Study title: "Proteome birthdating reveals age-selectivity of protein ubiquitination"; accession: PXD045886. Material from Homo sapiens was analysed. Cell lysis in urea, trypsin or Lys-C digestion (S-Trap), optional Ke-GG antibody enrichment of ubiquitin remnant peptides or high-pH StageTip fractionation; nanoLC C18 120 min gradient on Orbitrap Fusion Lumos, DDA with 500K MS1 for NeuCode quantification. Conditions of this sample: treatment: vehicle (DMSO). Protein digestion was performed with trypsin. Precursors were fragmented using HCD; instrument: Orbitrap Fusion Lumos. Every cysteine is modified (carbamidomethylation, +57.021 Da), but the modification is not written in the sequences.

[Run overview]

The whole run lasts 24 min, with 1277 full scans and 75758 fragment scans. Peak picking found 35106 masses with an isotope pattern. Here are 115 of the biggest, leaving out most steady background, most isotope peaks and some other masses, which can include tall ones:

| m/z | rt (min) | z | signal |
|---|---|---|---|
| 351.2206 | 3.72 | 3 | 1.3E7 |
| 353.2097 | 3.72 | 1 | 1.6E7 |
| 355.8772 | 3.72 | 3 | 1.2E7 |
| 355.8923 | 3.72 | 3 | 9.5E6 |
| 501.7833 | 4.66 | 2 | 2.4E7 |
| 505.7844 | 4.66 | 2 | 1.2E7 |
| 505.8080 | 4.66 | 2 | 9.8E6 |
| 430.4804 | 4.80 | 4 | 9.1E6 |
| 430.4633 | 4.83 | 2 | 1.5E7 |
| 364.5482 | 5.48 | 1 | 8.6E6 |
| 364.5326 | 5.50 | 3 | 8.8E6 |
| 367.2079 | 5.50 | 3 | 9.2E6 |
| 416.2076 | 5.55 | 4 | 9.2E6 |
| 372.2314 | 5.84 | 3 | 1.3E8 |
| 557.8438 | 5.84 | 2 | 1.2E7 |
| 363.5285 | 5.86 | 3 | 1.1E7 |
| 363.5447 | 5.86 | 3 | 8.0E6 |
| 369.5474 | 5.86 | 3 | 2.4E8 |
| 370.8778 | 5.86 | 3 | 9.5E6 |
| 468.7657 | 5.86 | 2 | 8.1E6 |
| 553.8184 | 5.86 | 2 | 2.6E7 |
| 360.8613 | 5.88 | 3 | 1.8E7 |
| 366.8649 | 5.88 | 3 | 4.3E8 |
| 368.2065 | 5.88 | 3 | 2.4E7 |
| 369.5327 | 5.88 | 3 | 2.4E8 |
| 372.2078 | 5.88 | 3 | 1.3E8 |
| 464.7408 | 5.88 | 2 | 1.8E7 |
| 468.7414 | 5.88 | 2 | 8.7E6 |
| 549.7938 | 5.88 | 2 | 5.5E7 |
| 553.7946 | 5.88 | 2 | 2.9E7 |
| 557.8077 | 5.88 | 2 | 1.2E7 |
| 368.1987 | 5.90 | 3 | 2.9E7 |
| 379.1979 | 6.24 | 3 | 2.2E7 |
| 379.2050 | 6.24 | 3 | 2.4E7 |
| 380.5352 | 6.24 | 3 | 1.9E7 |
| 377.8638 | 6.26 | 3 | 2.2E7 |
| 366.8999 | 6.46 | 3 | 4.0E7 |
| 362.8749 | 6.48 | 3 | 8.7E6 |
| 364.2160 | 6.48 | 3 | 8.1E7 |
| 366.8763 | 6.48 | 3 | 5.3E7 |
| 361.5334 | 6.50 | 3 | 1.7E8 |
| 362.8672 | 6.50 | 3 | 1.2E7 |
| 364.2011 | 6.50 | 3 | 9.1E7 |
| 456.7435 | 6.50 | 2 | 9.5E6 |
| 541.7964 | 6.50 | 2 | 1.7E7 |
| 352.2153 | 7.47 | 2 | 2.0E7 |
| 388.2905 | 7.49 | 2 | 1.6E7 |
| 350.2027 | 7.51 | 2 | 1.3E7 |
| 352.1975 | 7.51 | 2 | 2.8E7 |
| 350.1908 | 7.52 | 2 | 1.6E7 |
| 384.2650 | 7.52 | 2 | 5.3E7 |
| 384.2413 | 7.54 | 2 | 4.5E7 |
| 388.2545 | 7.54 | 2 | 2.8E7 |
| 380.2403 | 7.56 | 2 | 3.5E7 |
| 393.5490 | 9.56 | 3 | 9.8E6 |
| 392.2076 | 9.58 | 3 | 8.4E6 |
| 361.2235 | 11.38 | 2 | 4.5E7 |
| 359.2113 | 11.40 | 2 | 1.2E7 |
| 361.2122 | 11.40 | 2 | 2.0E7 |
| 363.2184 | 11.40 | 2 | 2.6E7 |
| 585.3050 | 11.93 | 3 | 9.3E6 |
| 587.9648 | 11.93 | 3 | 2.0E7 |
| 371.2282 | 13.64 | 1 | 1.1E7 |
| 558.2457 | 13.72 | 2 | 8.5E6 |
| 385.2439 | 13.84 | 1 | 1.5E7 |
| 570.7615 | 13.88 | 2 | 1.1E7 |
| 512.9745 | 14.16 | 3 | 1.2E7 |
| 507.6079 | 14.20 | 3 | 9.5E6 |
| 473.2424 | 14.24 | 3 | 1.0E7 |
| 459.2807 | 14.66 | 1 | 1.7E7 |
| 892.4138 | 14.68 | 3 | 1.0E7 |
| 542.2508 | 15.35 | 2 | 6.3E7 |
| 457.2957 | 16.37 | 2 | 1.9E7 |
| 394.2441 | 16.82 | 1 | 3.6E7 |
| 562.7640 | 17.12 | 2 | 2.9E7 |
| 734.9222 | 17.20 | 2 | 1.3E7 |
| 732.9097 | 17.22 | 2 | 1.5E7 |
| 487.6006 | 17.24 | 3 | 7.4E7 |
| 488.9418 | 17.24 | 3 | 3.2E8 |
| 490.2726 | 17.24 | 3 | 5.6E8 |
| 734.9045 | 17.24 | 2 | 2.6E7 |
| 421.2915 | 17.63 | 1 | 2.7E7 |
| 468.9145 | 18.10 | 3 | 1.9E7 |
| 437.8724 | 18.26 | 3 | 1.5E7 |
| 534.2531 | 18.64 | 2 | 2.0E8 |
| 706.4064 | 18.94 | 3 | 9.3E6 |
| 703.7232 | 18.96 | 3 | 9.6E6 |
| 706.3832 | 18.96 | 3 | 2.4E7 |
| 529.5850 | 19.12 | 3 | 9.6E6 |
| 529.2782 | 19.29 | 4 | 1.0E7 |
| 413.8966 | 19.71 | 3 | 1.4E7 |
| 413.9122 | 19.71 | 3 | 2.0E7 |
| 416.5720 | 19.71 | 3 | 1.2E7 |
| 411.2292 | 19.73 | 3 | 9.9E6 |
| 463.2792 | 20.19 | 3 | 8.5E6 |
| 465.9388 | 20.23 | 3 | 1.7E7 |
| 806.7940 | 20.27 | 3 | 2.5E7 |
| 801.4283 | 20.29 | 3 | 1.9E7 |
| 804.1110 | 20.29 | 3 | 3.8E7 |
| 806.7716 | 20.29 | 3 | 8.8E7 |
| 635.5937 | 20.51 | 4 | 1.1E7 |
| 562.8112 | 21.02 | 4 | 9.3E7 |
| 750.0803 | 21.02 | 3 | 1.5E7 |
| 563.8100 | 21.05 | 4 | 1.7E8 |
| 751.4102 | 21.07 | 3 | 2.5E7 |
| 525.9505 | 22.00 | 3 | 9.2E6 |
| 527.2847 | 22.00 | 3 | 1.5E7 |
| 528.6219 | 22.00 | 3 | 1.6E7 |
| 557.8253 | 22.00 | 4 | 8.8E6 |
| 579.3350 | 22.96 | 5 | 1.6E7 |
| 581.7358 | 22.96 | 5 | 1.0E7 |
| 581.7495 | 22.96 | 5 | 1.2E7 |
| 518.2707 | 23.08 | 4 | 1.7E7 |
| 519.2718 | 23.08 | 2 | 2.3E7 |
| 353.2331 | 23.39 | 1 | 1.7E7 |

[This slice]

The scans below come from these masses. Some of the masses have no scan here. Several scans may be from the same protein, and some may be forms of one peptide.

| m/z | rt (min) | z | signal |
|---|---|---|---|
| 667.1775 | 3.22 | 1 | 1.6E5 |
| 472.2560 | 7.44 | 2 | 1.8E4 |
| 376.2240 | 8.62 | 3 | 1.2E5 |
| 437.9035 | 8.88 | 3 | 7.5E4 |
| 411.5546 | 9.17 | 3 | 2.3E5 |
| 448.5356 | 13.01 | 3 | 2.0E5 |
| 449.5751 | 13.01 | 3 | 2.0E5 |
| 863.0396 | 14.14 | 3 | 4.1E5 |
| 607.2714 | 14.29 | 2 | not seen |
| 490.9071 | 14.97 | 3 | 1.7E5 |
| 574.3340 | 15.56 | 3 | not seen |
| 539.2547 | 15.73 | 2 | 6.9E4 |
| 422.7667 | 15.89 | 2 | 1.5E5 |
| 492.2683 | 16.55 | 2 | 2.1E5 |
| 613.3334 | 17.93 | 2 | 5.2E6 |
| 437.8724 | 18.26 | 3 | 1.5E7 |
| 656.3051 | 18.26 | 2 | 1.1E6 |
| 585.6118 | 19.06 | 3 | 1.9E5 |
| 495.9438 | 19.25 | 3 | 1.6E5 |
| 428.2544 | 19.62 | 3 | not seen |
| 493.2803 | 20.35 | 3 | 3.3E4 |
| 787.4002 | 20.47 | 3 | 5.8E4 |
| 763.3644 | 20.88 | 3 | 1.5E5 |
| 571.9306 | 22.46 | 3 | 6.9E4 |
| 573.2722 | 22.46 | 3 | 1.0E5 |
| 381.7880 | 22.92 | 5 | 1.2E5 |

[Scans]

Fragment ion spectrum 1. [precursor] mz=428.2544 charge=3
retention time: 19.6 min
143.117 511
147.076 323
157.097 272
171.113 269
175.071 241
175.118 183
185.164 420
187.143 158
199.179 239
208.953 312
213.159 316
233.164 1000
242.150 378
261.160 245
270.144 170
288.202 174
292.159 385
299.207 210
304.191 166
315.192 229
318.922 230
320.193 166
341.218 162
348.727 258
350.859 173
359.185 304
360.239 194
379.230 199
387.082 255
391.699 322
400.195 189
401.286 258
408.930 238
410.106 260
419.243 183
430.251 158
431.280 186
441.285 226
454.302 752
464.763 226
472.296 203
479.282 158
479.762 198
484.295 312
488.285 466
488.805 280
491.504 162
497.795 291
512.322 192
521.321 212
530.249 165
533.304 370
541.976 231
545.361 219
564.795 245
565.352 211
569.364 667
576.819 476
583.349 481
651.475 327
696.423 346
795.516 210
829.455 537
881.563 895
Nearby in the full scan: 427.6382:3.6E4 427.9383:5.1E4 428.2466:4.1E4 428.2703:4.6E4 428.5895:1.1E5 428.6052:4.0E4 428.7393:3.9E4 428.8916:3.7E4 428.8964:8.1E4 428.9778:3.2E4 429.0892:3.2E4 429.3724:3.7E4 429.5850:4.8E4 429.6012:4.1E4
Peak annotations:
242.150 b2
288.202 y2
454.302 b4
464.763 y8(2+)
569.364 y5
576.819 y10-NH3(2+)
583.349 b5
829.455 y7
Leading candidate: LQIVEMPLAHK[Label:2H(4)]
Reliability: high, 95%

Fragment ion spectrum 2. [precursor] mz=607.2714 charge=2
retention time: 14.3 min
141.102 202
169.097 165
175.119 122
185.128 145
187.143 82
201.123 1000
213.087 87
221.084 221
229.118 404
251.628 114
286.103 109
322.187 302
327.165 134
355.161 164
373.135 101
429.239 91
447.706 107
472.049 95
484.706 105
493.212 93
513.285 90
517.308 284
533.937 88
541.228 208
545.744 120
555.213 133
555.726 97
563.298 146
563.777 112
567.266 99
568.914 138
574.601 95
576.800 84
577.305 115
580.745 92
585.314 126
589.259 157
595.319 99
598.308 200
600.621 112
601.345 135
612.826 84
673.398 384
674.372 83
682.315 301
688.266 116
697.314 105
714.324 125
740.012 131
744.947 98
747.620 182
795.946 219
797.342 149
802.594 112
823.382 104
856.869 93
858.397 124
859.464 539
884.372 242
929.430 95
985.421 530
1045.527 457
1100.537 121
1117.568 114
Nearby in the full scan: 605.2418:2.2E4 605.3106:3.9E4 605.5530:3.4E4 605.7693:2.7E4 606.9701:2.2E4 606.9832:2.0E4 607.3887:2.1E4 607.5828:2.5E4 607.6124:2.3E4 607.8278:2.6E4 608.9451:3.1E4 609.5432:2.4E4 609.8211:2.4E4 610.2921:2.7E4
Peak annotations:
175.119 y1
201.123 a2
229.118 b2
322.187 y2
484.706 y9-NH3(2+)
493.212 y9(2+)
682.315 y6
797.342 y7
884.372 y8
985.421 y9
Leading candidate: DITSDTSGDFR
Reliability: very high, 99%

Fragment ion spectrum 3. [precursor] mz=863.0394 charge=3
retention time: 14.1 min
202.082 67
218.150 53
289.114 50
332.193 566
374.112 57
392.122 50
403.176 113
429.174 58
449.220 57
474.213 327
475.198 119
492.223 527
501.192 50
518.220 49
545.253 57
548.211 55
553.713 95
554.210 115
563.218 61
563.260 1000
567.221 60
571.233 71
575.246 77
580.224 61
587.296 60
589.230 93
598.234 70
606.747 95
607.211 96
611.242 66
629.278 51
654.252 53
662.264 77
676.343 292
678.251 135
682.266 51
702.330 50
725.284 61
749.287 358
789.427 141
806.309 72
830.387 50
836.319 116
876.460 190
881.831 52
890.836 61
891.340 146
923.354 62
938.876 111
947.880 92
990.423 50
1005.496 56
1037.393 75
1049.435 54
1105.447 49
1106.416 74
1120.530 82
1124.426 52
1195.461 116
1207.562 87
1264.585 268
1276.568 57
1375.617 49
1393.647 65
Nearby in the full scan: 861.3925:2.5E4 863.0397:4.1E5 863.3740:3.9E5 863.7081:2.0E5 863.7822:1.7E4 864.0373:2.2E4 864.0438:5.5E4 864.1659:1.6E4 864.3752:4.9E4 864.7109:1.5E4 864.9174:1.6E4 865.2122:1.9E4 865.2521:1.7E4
Peak annotations:
990.423 y8-NH3
1106.416 b10-H2O
1124.426 b10
1195.461 b11
1264.585 y10
1375.617 y11-NH3
Leading candidate: MNGDQNSDVYAQEKQDFVQHFS
Reliability: low, 60%

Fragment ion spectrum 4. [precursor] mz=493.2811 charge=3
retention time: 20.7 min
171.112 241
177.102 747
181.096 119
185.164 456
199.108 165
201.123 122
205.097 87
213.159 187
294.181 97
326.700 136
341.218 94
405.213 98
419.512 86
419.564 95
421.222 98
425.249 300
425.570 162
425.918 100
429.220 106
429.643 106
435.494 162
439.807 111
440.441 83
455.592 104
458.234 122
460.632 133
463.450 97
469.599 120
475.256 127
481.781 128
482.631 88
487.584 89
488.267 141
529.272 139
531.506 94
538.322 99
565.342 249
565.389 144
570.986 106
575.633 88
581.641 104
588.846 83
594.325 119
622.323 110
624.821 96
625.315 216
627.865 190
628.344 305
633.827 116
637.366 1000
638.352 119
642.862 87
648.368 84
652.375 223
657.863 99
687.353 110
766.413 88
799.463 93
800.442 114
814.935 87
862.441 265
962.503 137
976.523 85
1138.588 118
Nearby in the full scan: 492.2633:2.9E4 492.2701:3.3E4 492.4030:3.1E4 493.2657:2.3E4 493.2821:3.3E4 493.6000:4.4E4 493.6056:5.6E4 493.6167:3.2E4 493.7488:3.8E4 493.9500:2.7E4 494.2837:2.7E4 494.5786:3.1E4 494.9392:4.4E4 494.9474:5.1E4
Peak annotations:
177.102 a2
205.097 b2
425.249 y11(3+)
475.256 int(PTIY)
481.781 y8(2+)
538.322 y9(2+)
565.389 y5
588.846 y10(2+)
622.323 int(PTIYF)
Leading candidate: GFPTIYFSPANK[Label:2H(4)]K[Label:2H(4)]
Reliability: moderate, 65%

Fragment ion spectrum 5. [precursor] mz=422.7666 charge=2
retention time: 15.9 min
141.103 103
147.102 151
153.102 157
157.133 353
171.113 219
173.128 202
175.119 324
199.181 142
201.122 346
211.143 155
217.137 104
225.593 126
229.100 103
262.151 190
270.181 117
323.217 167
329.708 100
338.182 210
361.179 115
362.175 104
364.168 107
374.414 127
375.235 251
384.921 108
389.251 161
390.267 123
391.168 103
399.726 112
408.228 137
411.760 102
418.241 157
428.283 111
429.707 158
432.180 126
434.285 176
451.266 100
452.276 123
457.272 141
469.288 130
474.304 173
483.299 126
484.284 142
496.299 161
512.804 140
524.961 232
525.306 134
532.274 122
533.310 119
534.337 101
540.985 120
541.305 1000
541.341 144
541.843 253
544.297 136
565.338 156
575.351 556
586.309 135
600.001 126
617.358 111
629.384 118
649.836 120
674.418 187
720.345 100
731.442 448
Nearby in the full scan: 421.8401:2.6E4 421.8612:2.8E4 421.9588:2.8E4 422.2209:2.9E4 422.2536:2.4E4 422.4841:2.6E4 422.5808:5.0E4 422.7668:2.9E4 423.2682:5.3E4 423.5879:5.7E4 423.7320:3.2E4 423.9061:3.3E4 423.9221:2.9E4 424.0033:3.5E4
Peak annotations:
153.102 b2-H2O
171.113 b2
175.119 y1
262.151 y2
270.181 b3
375.235 y3
457.272 y4-NH3
474.304 y4
575.351 y5
674.418 y6
731.442 y7
Leading candidate: IGVTVLSR
Reliability: high, 95%
Lower-ranked matches: LGVTVLSR (very low, 5%)

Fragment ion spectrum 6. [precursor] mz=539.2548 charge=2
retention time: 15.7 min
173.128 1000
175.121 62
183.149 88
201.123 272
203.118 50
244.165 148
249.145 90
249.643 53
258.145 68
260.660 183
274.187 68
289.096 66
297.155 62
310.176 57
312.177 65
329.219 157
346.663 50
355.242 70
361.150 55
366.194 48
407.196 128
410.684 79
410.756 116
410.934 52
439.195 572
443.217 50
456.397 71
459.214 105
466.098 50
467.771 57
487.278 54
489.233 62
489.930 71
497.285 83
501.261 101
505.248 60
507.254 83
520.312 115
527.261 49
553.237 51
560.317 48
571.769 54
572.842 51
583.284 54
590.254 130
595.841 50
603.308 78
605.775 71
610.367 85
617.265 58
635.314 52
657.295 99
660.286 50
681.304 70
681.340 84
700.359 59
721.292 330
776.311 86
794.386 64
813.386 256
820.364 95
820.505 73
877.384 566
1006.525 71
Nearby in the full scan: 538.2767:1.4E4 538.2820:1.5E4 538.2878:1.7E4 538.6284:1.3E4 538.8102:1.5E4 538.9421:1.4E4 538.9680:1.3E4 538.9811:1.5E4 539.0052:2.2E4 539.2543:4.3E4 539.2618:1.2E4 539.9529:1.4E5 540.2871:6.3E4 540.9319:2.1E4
Peak annotations:
173.128 a2
175.121 y1
201.123 b2
258.145 b3
312.177 y2
361.150 y5(2+)
407.196 y7-CH4SO(2+)
410.684 y6(2+)
439.195 y7(2+)
443.217 y3
507.254 parent-CH4SO(2+)
590.254 y4
657.295 y5-CH4SO
721.292 y5
813.386 y7-CH4SO
820.364 y6
877.384 y7
Leading candidate: TVGVMM[Oxidation]MHR
Reliability: low, 50%
Lower-ranked matches: TVGVMMM[Oxidation]HR (low, 45%)

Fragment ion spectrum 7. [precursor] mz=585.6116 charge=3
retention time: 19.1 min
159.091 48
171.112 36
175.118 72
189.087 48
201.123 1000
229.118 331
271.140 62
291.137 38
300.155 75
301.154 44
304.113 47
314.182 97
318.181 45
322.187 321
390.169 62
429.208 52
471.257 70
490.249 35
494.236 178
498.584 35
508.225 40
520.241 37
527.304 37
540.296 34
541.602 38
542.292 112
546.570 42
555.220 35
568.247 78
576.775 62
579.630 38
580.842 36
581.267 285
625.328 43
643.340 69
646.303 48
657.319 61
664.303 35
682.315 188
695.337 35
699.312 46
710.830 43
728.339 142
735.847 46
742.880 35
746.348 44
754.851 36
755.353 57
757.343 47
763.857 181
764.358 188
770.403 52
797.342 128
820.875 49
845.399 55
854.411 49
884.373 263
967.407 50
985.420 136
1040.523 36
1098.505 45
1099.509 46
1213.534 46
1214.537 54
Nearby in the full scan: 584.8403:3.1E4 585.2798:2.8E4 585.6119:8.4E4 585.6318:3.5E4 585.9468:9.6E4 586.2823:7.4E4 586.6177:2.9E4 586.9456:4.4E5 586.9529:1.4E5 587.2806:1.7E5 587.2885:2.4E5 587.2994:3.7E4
Compared with scan 2, the neutral mass is about 541.28 Da heavier. Recurring here: that scan's b2, y1, y2, y6, y7, y8 and y9. Shifted by that mass, divided by the ion's charge: that scan's y9(2+) to 763.857 (y13(2+) here).
Peak annotations:
175.118 y1
189.087 int(TS)
201.123 a2
229.118 b2
291.137 y5(2+)
300.155 b3
304.113 int(TSD)
314.182 int(AK[GG])
322.187 y2
390.169 y7-H2O(2+)
429.208 int(AK[GG]D)
471.257 int(K[GG]DI)
494.236 y4
542.292 b4
581.267 y5
657.319 b5
664.303 y6-H2O
682.315 y6
728.339 y12(2+)
754.851 y13-H2O(2+)
755.353 y13-H2O(2+) iso1
763.857 y13(2+)
764.358 y13(2+) iso1
770.403 b6
797.342 y7
884.373 y8
967.407 y9-H2O
985.420 y9
1098.505 y10
1099.509 y10 iso1
1213.534 y11
1214.537 y11 iso1
Leading candidate: DLAK[GG]DITSDTSGDFR
Reliability: very high, 99%

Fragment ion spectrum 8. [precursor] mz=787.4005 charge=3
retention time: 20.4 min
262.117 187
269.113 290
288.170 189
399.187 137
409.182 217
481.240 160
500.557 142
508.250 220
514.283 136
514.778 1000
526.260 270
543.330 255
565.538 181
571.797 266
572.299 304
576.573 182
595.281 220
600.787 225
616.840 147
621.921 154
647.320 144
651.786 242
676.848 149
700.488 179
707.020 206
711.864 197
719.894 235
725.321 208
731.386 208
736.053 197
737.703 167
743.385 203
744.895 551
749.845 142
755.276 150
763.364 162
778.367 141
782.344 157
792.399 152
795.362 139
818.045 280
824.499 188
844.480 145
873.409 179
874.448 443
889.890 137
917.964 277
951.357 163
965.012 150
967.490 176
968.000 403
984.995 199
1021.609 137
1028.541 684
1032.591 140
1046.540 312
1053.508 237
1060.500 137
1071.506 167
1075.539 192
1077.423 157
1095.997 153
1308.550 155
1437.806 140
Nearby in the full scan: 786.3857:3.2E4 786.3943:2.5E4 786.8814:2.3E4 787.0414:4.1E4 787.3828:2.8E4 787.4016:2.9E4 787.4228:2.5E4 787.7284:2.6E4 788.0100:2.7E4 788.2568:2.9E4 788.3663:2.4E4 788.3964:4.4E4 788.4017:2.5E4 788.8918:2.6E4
Peak annotations:
409.182 b6-H2O
508.250 b7-H2O
526.260 b7
595.281 b8-H2O
844.480 y8
873.409 b10
874.448 y16(2+)
917.964 y17(2+)
967.490 y18(2+)
968.000 y18(2+) iso1
1046.540 y20(2+)
1071.506 b12
Leading candidate: GGPGSAVSPYPTFNPSSDVAALHK[Label:2H(4)]
Reliability: high, 90%

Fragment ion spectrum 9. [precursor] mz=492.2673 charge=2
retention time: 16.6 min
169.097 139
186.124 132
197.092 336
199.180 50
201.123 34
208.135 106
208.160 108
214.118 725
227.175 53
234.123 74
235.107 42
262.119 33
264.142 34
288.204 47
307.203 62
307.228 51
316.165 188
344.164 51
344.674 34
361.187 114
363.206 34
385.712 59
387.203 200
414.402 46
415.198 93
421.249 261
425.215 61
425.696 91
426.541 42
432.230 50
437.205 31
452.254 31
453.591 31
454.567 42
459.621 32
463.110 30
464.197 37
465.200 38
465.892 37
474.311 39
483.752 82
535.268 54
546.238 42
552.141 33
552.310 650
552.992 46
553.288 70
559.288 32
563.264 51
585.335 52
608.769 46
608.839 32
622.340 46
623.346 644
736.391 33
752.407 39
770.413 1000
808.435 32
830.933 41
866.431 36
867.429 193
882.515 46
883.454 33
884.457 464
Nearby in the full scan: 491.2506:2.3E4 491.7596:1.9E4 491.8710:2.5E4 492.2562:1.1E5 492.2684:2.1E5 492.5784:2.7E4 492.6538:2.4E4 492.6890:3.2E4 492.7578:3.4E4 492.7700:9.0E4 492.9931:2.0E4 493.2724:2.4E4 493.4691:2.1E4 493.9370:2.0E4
Peak annotations:
186.124 a2
197.092 b2-NH3
208.160 y2
214.118 b2
234.123 int(NF-CO)
262.119 int(NF)
307.228 y3
344.164 b3-NH3
361.187 b3
385.712 y7(2+)
415.198 b4-NH3
432.230 b4
464.197 int(NFAM)
483.752 parent-NH3(2+)
535.268 a5
546.238 b5-NH3
552.310 y5
563.264 b5
623.346 y6
770.413 y7
867.429 y8-NH3
884.457 y8
Leading candidate: VNFAMNVGK[Label:2H(4)]
Reliability: very high, 99%

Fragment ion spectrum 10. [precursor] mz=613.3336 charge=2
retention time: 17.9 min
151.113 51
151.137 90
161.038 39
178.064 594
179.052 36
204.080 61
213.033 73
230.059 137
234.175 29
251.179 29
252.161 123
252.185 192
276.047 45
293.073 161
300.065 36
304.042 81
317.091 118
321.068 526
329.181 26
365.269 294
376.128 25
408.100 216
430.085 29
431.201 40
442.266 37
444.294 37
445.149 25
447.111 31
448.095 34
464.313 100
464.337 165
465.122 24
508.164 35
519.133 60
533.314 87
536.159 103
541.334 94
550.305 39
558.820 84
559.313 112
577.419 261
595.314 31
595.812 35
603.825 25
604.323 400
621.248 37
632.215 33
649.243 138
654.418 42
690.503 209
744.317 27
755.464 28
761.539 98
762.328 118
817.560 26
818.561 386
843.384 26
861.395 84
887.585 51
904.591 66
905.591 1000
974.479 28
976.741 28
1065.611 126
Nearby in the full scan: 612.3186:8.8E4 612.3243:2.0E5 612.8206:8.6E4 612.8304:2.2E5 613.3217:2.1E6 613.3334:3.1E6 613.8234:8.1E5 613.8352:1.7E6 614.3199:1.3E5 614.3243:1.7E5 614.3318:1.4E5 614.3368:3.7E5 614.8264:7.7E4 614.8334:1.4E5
Peak annotations:
151.137 y1
234.175 y2-H2O
252.185 y2
293.073 a2
321.068 b2
329.181 int(SGAI)
365.269 y3
376.128 int(CSGA)
408.100 b3
444.294 y9-H2O(2+)
447.111 b4-H2O
464.337 y4
465.122 b4
508.164 a5
533.314 y10(2+)
536.159 b5
577.419 y5
604.323 parent-H2O(2+)
621.248 a6
649.243 b6
690.503 y6
744.317 b7-H2O
761.539 y7
762.328 b7
818.561 y8
843.384 b8-H2O
861.395 b8
887.585 y9-H2O
905.591 y9
974.479 b9
Leading candidate: CCSGAIIVLTK[Label:2H(4)]
Reliability: very high, 99%

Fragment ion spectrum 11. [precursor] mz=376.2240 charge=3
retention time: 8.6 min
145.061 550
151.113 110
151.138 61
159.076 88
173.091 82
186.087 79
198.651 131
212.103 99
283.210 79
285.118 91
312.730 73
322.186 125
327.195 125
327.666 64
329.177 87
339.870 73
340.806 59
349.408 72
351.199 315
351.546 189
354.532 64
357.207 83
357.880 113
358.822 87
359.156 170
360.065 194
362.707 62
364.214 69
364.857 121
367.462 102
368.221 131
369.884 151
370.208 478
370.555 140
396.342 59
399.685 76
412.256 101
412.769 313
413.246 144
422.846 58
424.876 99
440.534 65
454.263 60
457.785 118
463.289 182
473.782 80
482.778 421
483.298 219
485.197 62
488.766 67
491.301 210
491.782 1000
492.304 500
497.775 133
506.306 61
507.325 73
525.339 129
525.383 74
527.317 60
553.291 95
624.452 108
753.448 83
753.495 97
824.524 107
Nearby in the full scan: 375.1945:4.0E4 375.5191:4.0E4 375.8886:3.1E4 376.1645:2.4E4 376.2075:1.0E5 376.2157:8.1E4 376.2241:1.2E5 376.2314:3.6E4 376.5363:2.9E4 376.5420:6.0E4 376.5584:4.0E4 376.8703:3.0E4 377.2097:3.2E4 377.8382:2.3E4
Peak annotations:
145.061 b2
151.138 y1
285.118 b4-H2O
312.730 y5(2+)
359.156 int(GTAE)
396.342 y3
412.769 y7(2+)
463.289 y8(2+)
485.197 b6-H2O
488.766 b10(2+)
525.383 y4
624.452 y5
753.495 y6
824.524 y7
Leading candidate: GSGTAEVELK[Label:2H(4)]K[Label:2H(4)]
Reliability: very high, 99%

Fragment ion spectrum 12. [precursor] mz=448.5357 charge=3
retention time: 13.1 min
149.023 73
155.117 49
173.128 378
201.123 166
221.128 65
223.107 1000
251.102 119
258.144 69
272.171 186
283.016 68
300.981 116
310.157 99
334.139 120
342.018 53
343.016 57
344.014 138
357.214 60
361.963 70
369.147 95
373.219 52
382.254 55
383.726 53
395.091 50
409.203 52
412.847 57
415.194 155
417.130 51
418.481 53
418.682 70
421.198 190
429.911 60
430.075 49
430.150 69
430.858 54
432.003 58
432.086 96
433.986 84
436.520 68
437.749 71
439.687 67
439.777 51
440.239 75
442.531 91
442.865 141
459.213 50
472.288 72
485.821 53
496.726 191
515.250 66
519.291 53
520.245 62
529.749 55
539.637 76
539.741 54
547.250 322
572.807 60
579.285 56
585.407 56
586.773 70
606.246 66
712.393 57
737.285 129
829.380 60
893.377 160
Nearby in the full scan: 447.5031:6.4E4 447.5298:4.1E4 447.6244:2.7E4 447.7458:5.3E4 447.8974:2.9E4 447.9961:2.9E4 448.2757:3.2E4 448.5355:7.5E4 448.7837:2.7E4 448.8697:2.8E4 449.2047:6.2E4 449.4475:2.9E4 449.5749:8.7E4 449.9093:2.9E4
Peak annotations:
223.107 a2
251.102 b2
258.144 int(TVG)
334.139 b3-H2O
357.214 int(TVGV)
369.147 y5(2+)
418.682 y6(2+)
442.531 parent-H2O(3+)
442.865 parent-H2O(3+) iso1
459.213 y3
496.726 y8(2+)
515.250 y9-CH4SO(2+)
547.250 y9(2+)
606.246 y4
737.285 y5
829.380 y7-CH4SO
893.377 y7
Leading candidate: SYTVGVMM[Oxidation]M[Oxidation]HR
Reliability: high, 95%

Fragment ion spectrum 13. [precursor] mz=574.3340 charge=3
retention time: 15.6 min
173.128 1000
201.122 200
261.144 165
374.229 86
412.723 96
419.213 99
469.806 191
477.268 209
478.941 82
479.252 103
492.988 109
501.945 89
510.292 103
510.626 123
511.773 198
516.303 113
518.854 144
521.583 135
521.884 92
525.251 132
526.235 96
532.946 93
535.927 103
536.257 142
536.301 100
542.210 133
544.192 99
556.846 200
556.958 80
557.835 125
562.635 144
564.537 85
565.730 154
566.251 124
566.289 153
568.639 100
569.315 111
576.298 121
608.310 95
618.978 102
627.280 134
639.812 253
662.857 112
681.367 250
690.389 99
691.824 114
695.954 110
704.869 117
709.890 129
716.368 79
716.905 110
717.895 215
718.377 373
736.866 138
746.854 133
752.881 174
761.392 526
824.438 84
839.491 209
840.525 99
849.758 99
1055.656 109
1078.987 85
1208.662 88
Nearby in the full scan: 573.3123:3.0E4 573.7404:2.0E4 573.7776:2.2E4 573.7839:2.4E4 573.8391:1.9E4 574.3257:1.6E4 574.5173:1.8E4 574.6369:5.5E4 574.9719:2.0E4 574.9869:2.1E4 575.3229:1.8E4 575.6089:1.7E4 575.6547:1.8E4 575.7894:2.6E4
Peak annotations: no ion series assigned
Leading candidate: unassigned

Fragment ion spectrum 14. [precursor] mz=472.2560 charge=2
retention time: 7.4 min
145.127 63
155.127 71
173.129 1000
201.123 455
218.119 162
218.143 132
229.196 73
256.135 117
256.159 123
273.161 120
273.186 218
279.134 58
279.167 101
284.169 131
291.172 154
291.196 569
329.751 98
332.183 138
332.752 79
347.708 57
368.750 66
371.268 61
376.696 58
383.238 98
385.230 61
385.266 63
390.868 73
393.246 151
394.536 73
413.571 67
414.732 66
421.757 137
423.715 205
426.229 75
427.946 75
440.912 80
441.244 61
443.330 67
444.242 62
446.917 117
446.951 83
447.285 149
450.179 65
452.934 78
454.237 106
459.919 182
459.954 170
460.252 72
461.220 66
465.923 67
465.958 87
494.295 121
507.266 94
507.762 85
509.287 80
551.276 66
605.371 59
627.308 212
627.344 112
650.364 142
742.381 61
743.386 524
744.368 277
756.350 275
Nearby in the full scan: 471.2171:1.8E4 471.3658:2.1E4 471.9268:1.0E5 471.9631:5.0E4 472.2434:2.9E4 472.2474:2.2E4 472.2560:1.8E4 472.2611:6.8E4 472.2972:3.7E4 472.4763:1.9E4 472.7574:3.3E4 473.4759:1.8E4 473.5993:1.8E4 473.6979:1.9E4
Peak annotations: no ion series assigned
Leading candidate: unknown

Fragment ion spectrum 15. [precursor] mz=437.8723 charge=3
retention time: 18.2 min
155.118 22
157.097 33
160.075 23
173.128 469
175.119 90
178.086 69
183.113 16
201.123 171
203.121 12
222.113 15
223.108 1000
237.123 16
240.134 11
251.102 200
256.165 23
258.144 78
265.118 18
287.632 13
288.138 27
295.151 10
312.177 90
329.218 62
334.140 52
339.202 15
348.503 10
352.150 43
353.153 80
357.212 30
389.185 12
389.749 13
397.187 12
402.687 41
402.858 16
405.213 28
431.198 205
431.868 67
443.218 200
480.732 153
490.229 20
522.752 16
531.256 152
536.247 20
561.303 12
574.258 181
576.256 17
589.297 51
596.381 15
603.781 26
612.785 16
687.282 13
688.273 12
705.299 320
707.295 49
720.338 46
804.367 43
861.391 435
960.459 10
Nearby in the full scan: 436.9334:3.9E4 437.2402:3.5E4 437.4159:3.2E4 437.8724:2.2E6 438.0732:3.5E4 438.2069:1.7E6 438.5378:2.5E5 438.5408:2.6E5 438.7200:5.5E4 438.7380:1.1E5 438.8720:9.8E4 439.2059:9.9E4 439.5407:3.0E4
Relative to scan 12, the neutral mass is about 31.99 Da lighter. Recurring here: scan 12's b2. Moved by the same mass, divided by the ion's charge: that scan's y4 to 574.258, y5 to 705.299, y5(2+) to 353.153, y6(2+) to 402.687, y7 to 861.391.
Peak annotations:
157.097 int(VG)
173.128 int(TV-CO)
175.119 y1
183.113 int(TV-H2O)
201.123 int(TV)
222.113 y3(2+)
223.108 a2
237.123 int(YT-CO)
240.134 int(TVG-H2O)
251.102 b2
256.165 int(VGV)
258.144 int(TVG)
265.118 int(YT)
287.632 y4(2+)
288.138 int(GVM)
295.151 y2-NH3
312.177 y2
334.140 b3-H2O
352.150 b3
353.153 y5(2+)
357.212 int(TVGV)
402.687 y6(2+)
431.198 y7(2+)
431.868 parent-H2O(3+)
443.218 y3
480.732 y8(2+)
490.229 b5-H2O
531.256 y9(2+)
574.258 y4
589.297 b6-H2O
603.781 y10-H2O(2+)
612.785 y10(2+)
688.273 y5-NH3
705.299 y5
720.338 b7-H2O
804.367 y6
861.391 y7
960.459 y8
Leading candidate: SYTVGVMMMHR
Reliability: very high, 99%

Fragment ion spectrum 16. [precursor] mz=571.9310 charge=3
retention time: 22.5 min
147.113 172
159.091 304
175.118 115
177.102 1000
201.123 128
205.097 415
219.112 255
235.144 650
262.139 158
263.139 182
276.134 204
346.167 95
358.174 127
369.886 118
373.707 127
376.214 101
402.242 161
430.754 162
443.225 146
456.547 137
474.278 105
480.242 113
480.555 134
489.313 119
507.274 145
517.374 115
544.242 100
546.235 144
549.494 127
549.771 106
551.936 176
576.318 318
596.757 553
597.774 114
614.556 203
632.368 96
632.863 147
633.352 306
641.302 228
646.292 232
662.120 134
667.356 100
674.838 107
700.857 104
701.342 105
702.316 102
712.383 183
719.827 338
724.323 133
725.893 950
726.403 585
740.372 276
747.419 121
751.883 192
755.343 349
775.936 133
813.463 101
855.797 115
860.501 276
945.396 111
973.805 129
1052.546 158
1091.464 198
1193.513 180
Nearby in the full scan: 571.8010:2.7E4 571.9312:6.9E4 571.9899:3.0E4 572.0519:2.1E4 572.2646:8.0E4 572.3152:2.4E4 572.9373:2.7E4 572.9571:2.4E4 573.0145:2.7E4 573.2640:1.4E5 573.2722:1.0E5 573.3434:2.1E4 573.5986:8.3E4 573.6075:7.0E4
Peak annotations:
147.113 y1
177.102 a2
205.097 b2
262.139 y2
276.134 b3
546.235 y9(2+)
596.757 y10(2+)
646.292 y11(2+)
719.827 y12(2+)
755.343 y13(2+)
1091.464 y9
Leading candidate: GFAFVTFDDHDTVDK
Reliability: very high, 99%

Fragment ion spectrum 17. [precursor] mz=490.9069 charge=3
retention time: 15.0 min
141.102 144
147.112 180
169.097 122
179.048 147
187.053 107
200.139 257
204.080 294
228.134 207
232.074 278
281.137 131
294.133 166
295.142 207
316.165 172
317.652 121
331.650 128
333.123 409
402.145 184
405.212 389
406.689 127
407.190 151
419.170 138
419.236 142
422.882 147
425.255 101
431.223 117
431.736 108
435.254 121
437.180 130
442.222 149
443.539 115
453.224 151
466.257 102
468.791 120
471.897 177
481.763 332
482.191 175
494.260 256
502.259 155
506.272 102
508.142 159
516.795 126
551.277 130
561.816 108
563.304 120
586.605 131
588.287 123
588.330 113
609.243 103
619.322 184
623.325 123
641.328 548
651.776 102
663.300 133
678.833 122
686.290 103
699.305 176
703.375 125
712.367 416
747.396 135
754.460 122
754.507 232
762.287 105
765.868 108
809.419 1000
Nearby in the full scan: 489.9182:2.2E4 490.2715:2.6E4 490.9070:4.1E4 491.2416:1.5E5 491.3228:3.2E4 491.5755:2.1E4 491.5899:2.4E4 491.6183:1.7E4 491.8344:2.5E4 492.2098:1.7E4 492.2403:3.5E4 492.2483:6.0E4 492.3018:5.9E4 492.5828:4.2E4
Peak annotations:
147.112 y1
204.080 a2
232.074 b2
316.165 int(PAF)
331.650 b5(2+)
333.123 b3
402.145 b4-H2O
405.212 y7(2+)
406.689 b7-H2O(2+)
431.223 int(TSK[GG])
494.260 y4
502.259 int(ATSK[GG])
641.328 y5
712.367 y6
809.419 y7
Leading candidate: CATSK[GG]PAFFAEK
Reliability: very high, 99%

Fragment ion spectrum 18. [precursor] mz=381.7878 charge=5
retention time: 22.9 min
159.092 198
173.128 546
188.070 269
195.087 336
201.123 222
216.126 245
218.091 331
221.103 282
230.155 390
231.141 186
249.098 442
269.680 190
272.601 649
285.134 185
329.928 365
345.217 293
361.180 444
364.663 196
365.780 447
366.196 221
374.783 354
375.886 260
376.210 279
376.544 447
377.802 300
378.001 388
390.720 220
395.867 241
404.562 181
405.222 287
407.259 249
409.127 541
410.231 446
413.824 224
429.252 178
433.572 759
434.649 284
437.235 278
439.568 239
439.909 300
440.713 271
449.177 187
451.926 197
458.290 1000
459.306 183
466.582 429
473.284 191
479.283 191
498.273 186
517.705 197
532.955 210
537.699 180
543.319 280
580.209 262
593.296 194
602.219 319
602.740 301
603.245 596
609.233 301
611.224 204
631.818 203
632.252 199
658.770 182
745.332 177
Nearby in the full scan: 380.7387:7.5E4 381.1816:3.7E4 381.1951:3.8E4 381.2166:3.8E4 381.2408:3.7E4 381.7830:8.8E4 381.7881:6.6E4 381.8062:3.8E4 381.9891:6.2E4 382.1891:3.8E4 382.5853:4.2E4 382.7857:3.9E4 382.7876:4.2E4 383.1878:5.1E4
Peak annotations: no ion series assigned
Leading candidate: unassigned

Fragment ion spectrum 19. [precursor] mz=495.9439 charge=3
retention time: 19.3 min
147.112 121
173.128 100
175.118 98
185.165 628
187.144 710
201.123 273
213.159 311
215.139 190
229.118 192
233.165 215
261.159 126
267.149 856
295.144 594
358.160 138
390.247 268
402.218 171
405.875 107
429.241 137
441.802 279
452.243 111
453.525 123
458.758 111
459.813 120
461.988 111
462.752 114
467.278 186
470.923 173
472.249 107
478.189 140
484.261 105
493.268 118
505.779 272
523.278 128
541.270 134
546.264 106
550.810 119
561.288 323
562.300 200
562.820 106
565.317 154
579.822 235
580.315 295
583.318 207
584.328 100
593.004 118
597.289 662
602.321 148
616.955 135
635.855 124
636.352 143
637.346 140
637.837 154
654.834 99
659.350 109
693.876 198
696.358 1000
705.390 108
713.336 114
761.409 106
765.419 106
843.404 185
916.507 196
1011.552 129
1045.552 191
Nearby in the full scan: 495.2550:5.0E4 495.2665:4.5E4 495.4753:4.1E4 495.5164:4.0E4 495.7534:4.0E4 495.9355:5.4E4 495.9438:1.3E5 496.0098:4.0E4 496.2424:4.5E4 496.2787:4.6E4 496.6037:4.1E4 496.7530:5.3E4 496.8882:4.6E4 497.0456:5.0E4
Peak annotations:
147.112 y1
185.165 a2
213.159 b2
358.160 int(DLE)
402.218 y6(2+)
458.758 y7(2+)
523.278 y8(2+)
561.288 y5
579.822 y9(2+)
693.876 y11(2+)
916.507 y7
1045.552 y8
Leading candidate: VLDLELK[GG]GDIEK
Reliability: high, 90%
Lower-ranked matches: VLDLELKGDIEK[GG] (very low, 5%)

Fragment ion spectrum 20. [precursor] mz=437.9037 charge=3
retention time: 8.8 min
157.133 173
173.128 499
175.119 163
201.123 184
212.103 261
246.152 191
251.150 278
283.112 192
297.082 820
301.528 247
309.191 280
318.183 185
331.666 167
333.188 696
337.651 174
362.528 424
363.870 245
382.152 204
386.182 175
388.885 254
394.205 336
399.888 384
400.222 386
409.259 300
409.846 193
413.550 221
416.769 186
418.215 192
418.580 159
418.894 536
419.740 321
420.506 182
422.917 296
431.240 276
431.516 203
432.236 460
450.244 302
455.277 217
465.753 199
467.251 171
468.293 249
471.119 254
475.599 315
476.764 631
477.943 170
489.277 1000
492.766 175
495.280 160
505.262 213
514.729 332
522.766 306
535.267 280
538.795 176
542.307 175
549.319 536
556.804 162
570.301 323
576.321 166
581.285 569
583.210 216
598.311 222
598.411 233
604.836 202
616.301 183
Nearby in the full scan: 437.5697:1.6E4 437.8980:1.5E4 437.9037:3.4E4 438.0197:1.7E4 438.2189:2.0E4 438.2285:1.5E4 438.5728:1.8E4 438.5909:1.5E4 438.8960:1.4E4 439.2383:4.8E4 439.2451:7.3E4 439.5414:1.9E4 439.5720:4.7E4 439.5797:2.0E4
Peak annotations:
175.119 y1
251.150 b2
333.188 y3
432.236 b4-H2O
450.244 b4
467.251 y8(2+)
489.277 y5
522.766 y9-NH3(2+)
581.285 b5
Leading candidate: LHQAMK[GG]GVGTR
Reliability: very high, 99%

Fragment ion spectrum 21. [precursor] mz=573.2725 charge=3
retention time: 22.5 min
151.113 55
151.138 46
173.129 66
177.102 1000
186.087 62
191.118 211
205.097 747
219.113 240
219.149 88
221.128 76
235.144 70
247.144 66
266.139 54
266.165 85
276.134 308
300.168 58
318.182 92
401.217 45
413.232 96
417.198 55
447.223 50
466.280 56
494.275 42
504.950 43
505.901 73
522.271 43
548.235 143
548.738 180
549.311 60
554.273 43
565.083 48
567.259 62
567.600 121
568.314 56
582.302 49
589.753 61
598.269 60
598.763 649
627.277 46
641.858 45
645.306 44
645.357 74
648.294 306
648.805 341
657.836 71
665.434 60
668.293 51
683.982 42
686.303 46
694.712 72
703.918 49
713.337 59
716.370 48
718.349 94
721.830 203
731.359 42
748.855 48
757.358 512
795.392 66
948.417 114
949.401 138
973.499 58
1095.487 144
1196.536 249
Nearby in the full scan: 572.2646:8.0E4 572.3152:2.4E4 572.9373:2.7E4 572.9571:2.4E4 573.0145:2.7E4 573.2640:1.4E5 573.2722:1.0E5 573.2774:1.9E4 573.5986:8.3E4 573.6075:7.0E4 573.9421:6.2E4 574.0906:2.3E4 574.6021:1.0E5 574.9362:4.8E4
Compared with scan 16, this peptide measures about 4.02 Da heavier. Recurring here: scan 16's b2 and b3. Moved by the same mass, divided by the ion's charge: that scan's y1 to 151.138, y2 to 266.165, y9 to 1095.487, y12(2+) to 721.830, y13(2+) to 757.358.
Peak annotations:
151.138 y1
177.102 a2
191.118 int(FA-CO)
205.097 b2
219.113 int(FA)
219.149 int(FV-CO)
247.144 int(FV)
266.165 y2
276.134 b3
318.182 int(AFV)
417.198 y7(2+)
466.280 y4
494.275 a5
522.271 b5
567.600 parent-NH3(3+)
721.830 y12(2+)
757.358 y13(2+)
948.417 y8
1095.487 y9
1196.536 y10
Leading candidate: GFAFVTFDDHDTVDK[Label:2H(4)]
Reliability: very high, 99%

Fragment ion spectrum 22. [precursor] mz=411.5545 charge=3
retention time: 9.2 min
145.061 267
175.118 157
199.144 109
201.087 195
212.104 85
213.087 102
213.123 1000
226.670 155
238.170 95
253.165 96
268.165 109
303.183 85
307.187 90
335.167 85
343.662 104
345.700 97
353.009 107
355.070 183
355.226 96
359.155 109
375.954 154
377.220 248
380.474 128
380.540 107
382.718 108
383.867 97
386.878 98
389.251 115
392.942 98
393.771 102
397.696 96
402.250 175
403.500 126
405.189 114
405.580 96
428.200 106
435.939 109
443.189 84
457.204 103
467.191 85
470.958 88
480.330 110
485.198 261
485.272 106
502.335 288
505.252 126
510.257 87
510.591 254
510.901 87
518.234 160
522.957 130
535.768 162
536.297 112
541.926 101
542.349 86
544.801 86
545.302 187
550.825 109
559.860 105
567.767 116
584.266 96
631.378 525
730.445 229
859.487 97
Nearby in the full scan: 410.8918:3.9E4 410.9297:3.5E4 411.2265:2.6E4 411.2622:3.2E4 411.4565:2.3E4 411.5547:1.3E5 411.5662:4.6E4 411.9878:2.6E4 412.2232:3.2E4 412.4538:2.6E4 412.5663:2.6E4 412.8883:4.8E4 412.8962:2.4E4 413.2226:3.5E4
Against scan 11, this peptide measures about 105.99 Da heavier. The peaks in common include scan 11's b2. Moved by the same mass: that scan's y3 to 502.335, y4 to 631.378, y5 to 730.445, y6 to 859.487.
Peak annotations:
145.061 b2
307.187 y4-H2O(2+)
359.155 int(GTAE)
389.251 y2
485.198 b6-H2O
485.272 int(ELK[GG])
502.335 y3
544.801 y9(2+)
584.266 b7-H2O
631.378 y4
730.445 y5
859.487 y6
Leading candidate: GSGTAEVELK[GG]K
Reliability: high, 95%

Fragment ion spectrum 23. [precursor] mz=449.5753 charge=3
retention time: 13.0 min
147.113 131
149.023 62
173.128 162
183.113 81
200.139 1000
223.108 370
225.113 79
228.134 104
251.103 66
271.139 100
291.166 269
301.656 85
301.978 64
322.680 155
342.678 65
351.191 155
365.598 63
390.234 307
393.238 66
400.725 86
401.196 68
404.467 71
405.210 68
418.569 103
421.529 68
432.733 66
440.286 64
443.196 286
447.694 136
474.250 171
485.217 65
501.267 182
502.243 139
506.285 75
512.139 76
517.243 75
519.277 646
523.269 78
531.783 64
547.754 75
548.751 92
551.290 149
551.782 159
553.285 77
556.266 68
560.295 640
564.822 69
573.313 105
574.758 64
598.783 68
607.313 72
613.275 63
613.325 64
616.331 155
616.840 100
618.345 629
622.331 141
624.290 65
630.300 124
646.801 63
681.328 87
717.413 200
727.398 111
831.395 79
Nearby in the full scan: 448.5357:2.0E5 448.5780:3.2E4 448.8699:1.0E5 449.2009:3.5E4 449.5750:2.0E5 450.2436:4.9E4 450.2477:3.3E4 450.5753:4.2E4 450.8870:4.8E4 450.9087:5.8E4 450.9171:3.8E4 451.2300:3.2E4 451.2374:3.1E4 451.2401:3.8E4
Peak annotations:
147.113 y1
200.139 a2
228.134 b2
291.166 y3
390.234 y4
501.267 y5-H2O
502.243 int(CK[GG]V)
519.277 y5
551.290 y9-H2O(2+)
551.782 y9-NH3(2+)
560.295 y9(2+)
613.275 b4-NH3
616.840 y10(2+)
618.345 y6
630.300 b4
717.413 y7
Leading candidate: NICK[GG]VVEVGSK
Reliability: very high, 99%

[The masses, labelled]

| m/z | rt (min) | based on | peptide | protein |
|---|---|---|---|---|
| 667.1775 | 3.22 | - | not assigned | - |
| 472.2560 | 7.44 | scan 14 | not assigned | - |
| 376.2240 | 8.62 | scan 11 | GSGTAEVELK[Label:2H(4)]K[Label:2H(4)] | PKM |
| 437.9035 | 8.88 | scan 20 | LHQAMK[GG]GVGTR | ANXA1 |
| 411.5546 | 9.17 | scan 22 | GSGTAEVELK[GG]K | PKM |
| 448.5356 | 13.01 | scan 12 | SYTVGVMM[Oxidation]M[Oxidation]HR | SERPINH1 |
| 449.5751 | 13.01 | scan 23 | NICK[GG]VVEVGSK | PKM |
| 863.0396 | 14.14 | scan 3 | MNGDQNSDVYAQEKQDFVQHFS (uncertain) | FDPS, if the peptide is right |
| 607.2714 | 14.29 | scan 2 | DITSDTSGDFR | ANXA1 |
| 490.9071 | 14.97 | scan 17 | CATSK[GG]PAFFAEK | ANXA1 |
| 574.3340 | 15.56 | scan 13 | not assigned | - |
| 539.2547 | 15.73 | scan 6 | TVGVMM[Oxidation]MHR (site uncertain) | SERPINH1 |
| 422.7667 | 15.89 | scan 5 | IGVTVLSR | CBR1 (or a close relative) |
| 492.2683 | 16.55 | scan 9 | VNFAMNVGK[Label:2H(4)] | PKM |
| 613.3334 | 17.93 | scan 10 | CCSGAIIVLTK[Label:2H(4)] | PKM |
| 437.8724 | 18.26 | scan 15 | SYTVGVMMMHR | SERPINH1 |
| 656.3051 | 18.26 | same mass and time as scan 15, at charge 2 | SYTVGVMMMHR | SERPINH1 |
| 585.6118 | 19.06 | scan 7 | DLAK[GG]DITSDTSGDFR | ANXA1 |
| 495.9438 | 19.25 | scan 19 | VLDLELK[GG]GDIEK (site uncertain) | ANXA1 |
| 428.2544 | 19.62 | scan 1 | LQIVEMPLAHK[Label:2H(4)] | SERPINH1 |
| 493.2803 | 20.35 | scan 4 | GFPTIYFSPANK[Label:2H(4)]K[Label:2H(4)] (uncertain) | PDIA3, if the peptide is right |
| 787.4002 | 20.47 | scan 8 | GGPGSAVSPYPTFNPSSDVAALHK[Label:2H(4)] | ANXA1 |
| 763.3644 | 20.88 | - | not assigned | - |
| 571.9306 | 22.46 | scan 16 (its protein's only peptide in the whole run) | GFAFVTFDDHDTVDK | HNRNPA3 (rests on one peptide) |
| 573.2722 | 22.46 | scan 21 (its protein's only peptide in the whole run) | GFAFVTFDDHDTVDK[Label:2H(4)] | HNRNPA3 (rests on one peptide) |
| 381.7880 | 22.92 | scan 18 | not assigned | - |

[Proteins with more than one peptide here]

- Scans 1, 6, 12 and 15: 3 peptides of Serpin H1 (SERPINH1, P50454). These scans cover residues 229-239 and 253-263 of its 418 residues.
- Scans 2, 7, 8, 17, 19 and 20: 6 peptides of Annexin A1 (ANXA1, P04083). These scans cover residues 30-53, 163-177, 251-262 and 270-292 of its 346 residues.
- Scans 9, 10, 11, 22 and 23: 4 peptides of Pyruvate kinase PKM (PKM, P14618). These scans cover residues 126-136, 163-173, 423-433 and 490-498 of its 531 residues.